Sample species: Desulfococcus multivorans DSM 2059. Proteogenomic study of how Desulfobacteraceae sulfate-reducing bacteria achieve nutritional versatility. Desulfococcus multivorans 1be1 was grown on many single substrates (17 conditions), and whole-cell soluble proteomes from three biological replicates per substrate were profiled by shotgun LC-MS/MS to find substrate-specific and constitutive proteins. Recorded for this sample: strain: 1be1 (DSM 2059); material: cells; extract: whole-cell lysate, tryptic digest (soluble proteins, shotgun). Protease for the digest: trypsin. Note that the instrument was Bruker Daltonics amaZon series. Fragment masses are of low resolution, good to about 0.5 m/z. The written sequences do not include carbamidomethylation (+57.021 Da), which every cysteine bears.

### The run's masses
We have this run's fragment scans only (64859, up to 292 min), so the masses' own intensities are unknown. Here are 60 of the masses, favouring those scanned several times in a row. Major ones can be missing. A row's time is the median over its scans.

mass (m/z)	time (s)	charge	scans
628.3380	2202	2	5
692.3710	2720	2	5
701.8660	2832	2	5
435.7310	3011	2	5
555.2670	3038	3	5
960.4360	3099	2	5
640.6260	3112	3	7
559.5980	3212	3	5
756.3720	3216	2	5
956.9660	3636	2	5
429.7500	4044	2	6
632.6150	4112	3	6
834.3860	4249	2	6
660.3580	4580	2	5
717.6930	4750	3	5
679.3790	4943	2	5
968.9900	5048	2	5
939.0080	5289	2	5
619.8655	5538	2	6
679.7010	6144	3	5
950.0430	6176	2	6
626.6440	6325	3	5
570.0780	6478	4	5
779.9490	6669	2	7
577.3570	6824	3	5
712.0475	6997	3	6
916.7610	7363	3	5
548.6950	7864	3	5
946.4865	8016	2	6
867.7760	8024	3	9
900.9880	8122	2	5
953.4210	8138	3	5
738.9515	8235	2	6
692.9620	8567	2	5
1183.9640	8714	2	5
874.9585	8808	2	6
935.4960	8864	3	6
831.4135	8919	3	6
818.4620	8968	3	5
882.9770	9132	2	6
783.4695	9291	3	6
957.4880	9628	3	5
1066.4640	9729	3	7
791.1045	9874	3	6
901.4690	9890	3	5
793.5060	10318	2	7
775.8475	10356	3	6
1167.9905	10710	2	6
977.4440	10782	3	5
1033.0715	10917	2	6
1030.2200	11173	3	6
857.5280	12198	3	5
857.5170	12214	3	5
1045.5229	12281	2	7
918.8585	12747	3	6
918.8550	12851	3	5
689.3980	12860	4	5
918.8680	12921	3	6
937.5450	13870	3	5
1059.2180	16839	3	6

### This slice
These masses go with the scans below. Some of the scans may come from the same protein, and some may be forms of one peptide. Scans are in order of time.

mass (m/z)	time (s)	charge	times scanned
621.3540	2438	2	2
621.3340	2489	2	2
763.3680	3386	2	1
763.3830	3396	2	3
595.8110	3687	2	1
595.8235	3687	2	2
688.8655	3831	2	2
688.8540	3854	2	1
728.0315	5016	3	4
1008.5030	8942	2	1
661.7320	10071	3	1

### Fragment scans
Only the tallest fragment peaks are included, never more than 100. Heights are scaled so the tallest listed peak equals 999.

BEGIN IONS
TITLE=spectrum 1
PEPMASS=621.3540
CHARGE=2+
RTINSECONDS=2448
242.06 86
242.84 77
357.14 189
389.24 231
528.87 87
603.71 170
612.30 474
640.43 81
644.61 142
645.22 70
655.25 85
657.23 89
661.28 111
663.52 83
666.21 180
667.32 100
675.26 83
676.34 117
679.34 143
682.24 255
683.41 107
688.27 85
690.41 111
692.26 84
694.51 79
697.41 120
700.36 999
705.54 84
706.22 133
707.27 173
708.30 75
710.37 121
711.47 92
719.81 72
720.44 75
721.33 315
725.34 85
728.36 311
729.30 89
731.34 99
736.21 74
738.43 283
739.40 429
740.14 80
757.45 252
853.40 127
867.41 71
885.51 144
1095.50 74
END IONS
Labelled peaks:
  242.06 b2
  357.14 b3
  389.24 y3
  612.30 parent-H2O^2
  700.36 y6
  720.44 b7-H2O
  721.33 b7-NH3
  738.43 b7
  739.40 y7-H2O
  757.45 y7
  853.40 b8
  867.41 y8-H2O
  885.51 y8
  1095.50 b10
Potential peptides:
1. LKDQGPVDLEK (99%)
From: Acetyl-CoA acetyltransferase (dsmv_0521, S7TGD7)

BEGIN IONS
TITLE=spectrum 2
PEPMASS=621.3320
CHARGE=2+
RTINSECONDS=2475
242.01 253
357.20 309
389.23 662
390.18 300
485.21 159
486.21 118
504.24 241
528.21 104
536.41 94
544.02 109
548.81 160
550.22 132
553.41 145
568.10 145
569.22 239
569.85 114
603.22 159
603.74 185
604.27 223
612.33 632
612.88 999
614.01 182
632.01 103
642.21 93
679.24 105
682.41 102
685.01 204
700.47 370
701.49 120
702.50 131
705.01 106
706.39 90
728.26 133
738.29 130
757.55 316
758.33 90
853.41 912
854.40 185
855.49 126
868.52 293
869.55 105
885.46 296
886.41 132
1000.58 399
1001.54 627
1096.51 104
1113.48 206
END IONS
Same precursor as scan 1 and at about the same time. Shared peaks include that scan's b2, b3, b7, b8, y3, y6, y7 and y8.
Labelled peaks:
  242.01 b2
  357.20 b3
  389.23 y3
  485.21 b4
  504.24 y4
  603.22 y5
  612.33 parent-H2O^2
  682.41 y6-H2O
  700.47 y6
  701.49 y6 M+1
  738.29 b7
  757.55 y7
  853.41 b8
  854.40 b8 M+1
  868.52 y8-NH3
  869.55 y8-NH3 M+1
  885.46 y8
  886.41 y8 M+1
  1000.58 y9
Potential peptides:
1. LKDQGPVDLEK (99%)
From: Acetyl-CoA acetyltransferase (dsmv_0521, S7TGD7)

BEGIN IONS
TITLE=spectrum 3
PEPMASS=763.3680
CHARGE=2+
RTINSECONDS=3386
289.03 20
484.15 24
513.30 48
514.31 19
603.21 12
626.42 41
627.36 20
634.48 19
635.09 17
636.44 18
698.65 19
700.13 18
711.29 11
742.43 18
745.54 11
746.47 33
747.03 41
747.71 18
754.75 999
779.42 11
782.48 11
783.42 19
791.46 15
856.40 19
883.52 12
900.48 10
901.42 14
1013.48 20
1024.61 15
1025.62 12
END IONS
Labelled peaks:
  289.03 y2
  484.15 b4-H2O
  513.30 y4
  514.31 y4 M+1
  626.42 y5
  627.36 y5 M+1
  754.75 parent-H2O^2
  900.48 b8
  1013.48 b9
Potential peptides:
1. EEQDELGVLSHNR (99%)
From: Acetyl-CoA acetyltransferase (dsmv_0521, S7TGD7)

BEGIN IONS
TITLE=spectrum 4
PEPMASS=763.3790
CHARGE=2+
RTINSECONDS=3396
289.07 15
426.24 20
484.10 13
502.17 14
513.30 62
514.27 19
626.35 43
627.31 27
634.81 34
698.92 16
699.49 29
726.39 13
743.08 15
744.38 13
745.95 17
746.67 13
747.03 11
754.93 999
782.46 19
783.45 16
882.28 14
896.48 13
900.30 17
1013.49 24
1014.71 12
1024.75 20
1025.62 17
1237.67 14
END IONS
Same precursor as scan 3 and at about the same time. The peaks in common include scan 3's b9, y4 and y5.
Labelled peaks:
  426.24 y3
  502.17 b4
  513.30 y4
  514.27 y4 M+1
  626.35 y5
  634.81 y11^2
  1013.49 b9
  1024.75 y9
  1025.62 y9 M+1
Potential peptides:
1. EEQDELGVLSHNR (99%)
From: Acetyl-CoA acetyltransferase (dsmv_0521, S7TGD7)

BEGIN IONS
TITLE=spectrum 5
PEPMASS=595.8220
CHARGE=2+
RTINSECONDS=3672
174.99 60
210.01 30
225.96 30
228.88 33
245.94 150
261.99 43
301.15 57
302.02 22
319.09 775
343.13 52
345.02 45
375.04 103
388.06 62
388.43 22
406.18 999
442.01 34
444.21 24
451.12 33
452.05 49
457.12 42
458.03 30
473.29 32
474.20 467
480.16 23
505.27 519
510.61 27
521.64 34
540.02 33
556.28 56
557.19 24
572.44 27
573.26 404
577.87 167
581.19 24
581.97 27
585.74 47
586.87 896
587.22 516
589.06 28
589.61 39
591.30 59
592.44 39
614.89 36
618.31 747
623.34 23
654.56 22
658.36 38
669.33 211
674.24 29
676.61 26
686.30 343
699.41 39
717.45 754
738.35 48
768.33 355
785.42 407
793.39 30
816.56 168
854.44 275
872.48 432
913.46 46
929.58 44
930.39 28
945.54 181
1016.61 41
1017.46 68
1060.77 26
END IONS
Labelled peaks:
  174.99 y1
  245.94 b2
  261.99 y2
  319.09 y3
  375.04 b3
  406.18 y4
  457.12 b4-NH3
  473.29 y9^2
  474.20 b4
  505.27 y5
  556.28 b5-NH3
  557.19 b5-NH3 M+1
  573.26 b5
  586.87 parent-H2O^2
  618.31 y6
  658.36 a6
  669.33 b6-NH3
  686.30 b6
  699.41 y7-H2O
  717.45 y7
  768.33 b7-NH3
  785.42 b7
  816.56 y8
  854.44 b8-H2O
  872.48 b8
  929.58 b9
  930.39 b9 M+1
  945.54 y9
  1016.61 b10
Potential peptides:
1. MNEVVIVSGSR (99%)
From: Acetyl-CoA acetyltransferase (dsmv_0521, S7TGD7)

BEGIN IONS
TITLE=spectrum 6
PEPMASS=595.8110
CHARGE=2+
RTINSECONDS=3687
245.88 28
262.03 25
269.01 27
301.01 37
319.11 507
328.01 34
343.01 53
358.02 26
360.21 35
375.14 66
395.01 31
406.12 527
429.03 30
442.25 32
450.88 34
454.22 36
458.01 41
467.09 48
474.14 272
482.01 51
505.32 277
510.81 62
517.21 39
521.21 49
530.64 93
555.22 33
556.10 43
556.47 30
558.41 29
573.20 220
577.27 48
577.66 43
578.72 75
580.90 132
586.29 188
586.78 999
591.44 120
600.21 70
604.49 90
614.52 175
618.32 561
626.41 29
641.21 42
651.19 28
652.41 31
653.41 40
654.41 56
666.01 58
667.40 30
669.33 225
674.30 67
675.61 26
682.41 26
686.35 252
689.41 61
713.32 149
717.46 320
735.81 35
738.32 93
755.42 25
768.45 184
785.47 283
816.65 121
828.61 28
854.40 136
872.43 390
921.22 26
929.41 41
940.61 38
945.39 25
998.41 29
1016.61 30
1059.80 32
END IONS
Same precursor as scan 5 and at about the same time. The peaks in common include that scan's b9, b10, y3, y4, y5, y6, y7 and y8.
Labelled peaks:
  319.11 y3
  358.02 b3-NH3
  375.14 b3
  406.12 y4
  474.14 b4
  505.32 y5
  555.22 b5-H2O
  573.20 b5
  586.78 parent-H2O^2
  618.32 y6
  669.33 b6-NH3
  686.35 b6
  717.46 y7
  768.45 b7-NH3
  785.47 b7
  816.65 y8
  854.40 b8-H2O
  872.43 b8
  929.41 b9
  998.41 b10-H2O
  1016.61 b10
Potential peptides:
1. MNEVVIVSGSR (99%)
From: Acetyl-CoA acetyltransferase (dsmv_0521, S7TGD7)

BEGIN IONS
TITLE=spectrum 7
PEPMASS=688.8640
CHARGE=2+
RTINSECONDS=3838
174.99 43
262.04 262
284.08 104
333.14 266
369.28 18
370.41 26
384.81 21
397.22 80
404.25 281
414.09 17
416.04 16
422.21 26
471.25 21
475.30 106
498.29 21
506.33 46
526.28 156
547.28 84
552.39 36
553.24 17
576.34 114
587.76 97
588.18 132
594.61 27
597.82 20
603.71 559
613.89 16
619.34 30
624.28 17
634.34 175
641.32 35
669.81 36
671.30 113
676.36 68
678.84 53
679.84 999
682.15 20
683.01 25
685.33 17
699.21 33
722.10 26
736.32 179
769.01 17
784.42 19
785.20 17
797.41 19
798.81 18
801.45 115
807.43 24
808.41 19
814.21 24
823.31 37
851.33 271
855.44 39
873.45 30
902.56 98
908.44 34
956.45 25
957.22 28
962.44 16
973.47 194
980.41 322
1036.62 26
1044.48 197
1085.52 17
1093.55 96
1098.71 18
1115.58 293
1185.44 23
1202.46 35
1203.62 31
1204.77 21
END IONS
Labelled peaks:
  174.99 y1
  262.04 y2
  284.08 b3
  333.14 y3
  397.22 b4
  404.25 y4
  475.30 y5
  498.29 a5
  526.28 b5
  547.28 y10^2
  576.34 y6
  603.71 y11^2
  641.32 b6
  679.84 parent-H2O^2
  736.32 y7
  801.45 b7
  851.33 y8
  902.56 b8
  956.45 b9-NH3
  962.44 y9-H2O
  973.47 b9
  980.41 y9
  1044.48 b10
  1093.55 y10
  1115.58 b11
  1202.46 b12
  1203.62 b12 M+1
Potential peptides:
1. AVLLEDCTAAASR (99%)
From: Isochorismatase hydrolase (dsmv_3733, S7U6N9)

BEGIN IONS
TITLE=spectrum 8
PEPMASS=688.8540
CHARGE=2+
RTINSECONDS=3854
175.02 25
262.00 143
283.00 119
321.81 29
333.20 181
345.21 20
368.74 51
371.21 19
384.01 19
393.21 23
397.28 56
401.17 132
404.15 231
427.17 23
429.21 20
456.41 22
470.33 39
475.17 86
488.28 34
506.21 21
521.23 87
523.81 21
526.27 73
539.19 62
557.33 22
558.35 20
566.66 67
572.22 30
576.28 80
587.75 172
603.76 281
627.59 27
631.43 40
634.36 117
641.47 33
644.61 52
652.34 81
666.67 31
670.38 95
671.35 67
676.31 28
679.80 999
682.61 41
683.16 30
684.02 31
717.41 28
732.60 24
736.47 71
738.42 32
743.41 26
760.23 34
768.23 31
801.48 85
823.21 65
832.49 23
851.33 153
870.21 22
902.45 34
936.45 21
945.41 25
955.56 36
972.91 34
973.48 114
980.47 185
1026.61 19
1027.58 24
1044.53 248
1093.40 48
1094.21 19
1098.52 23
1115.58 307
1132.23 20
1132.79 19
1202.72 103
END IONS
Same precursor as scan 7 and at about the same time. The peaks in common include scan 7's y4, y5, y6, y7, y8, y9, y10 and y11^2.
Labelled peaks:
  175.02 y1
  262.00 y2
  333.20 y3
  368.74 y7^2
  397.28 b4
  404.15 y4
  475.17 y5
  526.27 b5
  576.28 y6
  603.76 y11^2
  641.47 b6
  679.80 parent-H2O^2
  736.47 y7
  801.48 b7
  851.33 y8
  902.45 b8
  955.56 b9-H2O
  973.48 b9
  980.47 y9
  1044.53 b10
  1093.40 y10
  1094.21 y10 M+1
  1115.58 b11
  1202.72 b12
Potential peptides:
1. AVLLEDCTAAASR (99%)
From: Isochorismatase hydrolase (dsmv_3733, S7U6N9)

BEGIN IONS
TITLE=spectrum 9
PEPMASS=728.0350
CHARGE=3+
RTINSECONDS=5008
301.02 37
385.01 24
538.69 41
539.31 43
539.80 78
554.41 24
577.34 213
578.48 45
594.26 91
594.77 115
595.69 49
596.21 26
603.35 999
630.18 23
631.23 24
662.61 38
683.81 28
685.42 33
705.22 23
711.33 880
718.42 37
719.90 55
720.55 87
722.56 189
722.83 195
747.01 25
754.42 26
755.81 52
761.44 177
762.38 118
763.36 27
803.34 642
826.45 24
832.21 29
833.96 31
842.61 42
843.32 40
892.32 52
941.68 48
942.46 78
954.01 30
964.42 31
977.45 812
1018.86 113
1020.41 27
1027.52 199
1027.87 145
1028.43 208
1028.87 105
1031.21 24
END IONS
Labelled peaks:
  301.02 b3
  538.69 y9^2
  577.34 y5
  578.48 y5 M+1
  594.26 y10-H2O^2
  603.35 y10^2
  711.33 y12^2
  761.44 b7
  803.34 b14^2
  842.61 y14^2
  941.68 y16^2
  954.01 b17^2
  977.45 b9
  1018.86 b18^2 or y18-H2O^2
  1027.52 y18^2
Potential peptides:
1. KGDVVFDTDERPMDTSLEK (99%)
From: Acetyl-CoA acetyltransferase (dsmv_0521, S7TGD7)

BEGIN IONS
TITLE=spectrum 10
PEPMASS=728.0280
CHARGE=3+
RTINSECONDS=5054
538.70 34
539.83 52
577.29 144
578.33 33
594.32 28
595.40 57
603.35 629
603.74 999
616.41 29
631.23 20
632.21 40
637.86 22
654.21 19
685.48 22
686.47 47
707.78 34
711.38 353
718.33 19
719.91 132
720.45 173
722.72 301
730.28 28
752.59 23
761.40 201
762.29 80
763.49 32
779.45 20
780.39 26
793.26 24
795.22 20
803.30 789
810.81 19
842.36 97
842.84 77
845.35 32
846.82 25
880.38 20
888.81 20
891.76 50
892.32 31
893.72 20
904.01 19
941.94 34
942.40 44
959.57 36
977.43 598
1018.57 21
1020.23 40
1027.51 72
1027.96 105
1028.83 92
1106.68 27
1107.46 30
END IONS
Same precursor as scan 9. Shared peaks include scan 9's b7, b9, b14^2, y5, y10^2, y12^2, y14^2 and y18^2.
Labelled peaks:
  577.29 y5
  578.33 y5 M+1
  603.74 y10^2
  711.38 y12^2
  761.40 b7
  762.29 b7 M+1
  803.30 b14^2
  842.36 y14^2
  977.43 b9
  1027.96 y18^2
Potential peptides:
1. KGDVVFDTDERPMDTSLEK (99%)
From: Acetyl-CoA acetyltransferase (dsmv_0521, S7TGD7)

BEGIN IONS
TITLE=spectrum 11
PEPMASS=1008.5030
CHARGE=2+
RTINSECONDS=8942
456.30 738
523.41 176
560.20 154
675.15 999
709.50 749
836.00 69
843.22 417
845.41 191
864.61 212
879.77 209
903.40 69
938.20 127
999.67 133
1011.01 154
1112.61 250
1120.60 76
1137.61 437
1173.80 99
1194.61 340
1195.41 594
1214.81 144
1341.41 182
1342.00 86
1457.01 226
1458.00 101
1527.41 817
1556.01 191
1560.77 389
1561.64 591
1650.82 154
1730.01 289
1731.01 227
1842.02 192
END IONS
Labelled peaks:
  456.30 y4
  560.20 b7
  675.15 b8
  709.50 y7
  843.22 b10
  879.77 y9
  999.67 parent-H2O^2
  1120.60 b12-NH3
  1137.61 b12
  1173.80 y11
  1194.61 b13
  1342.00 y13
  1457.01 y14
  1458.00 y14 M+1
  1556.01 y15
  1560.77 b17
  1842.02 b20
Potential peptides:
1. AFAGGGVDPAYMGLGPVPAIR (99%)
From: Acetyl-CoA acetyltransferase (dsmv_0521, S7TGD7)

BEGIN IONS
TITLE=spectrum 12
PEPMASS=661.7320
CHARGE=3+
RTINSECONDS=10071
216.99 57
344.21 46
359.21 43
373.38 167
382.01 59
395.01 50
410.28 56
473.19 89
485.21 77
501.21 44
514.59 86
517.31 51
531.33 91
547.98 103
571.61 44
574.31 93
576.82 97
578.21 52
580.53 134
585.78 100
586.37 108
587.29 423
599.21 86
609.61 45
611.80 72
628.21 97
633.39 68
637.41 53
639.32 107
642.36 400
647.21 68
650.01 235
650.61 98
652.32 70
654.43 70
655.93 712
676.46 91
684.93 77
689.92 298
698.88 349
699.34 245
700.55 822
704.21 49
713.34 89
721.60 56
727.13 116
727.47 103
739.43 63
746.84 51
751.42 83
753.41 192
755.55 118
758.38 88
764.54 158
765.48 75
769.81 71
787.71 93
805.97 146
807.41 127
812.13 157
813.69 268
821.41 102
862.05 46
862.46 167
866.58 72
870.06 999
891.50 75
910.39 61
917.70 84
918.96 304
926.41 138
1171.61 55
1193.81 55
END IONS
Labelled peaks:
  359.21 y3
  373.38 b3
  531.33 b5
  547.98 y10^2
  580.53 y16^3
  585.78 b11^2
  587.29 y5
  642.36 b12^2
  655.93 parent-H2O^3
  676.46 y12^2
  689.92 b13-H2O^2
  698.88 b13^2
  700.55 y6
  727.13 y13^2
  755.55 b14^2
  805.97 y15^2
  813.69 y7
  917.70 y17-H2O^2
  918.96 b17^2
Potential peptides:
1. MIQGTTEKPALLIIDLVK (99%)
From: Isochorismatase hydrolase (dsmv_3733, S7U6N9)

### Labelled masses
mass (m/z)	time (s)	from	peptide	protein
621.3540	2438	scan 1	LKDQGPVDLEK	Acetyl-CoA acetyltransferase (S7TGD7)
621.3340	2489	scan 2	LKDQGPVDLEK	Acetyl-CoA acetyltransferase (S7TGD7)
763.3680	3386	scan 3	EEQDELGVLSHNR	Acetyl-CoA acetyltransferase (S7TGD7)
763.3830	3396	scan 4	EEQDELGVLSHNR	Acetyl-CoA acetyltransferase (S7TGD7)
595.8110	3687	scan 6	MNEVVIVSGSR	Acetyl-CoA acetyltransferase (S7TGD7)
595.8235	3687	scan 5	MNEVVIVSGSR	Acetyl-CoA acetyltransferase (S7TGD7)
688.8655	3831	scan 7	AVLLEDCTAAASR	Isochorismatase hydrolase (S7U6N9)
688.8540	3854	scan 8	AVLLEDCTAAASR	Isochorismatase hydrolase (S7U6N9)
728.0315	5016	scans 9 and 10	KGDVVFDTDERPMDTSLEK	Acetyl-CoA acetyltransferase (S7TGD7)
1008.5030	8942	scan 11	AFAGGGVDPAYMGLGPVPAIR	Acetyl-CoA acetyltransferase (S7TGD7)
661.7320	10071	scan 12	MIQGTTEKPALLIIDLVK	Isochorismatase hydrolase (S7U6N9)

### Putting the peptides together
- Scans 1, 2, 3, 4, 5, 6, 9, 10 and 11: 5 peptides of Acetyl-CoA acetyltransferase (dsmv_0521, S7TGD7). These scans cover residues 1-11, 59-69, 211-223, 246-264 and 314-334 of its 429 residues.
- Scans 7, 8 and 12: 2 peptides of Isochorismatase hydrolase (dsmv_3733, S7U6N9). These scans cover residues 1-18 and 148-160 of its 194 residues.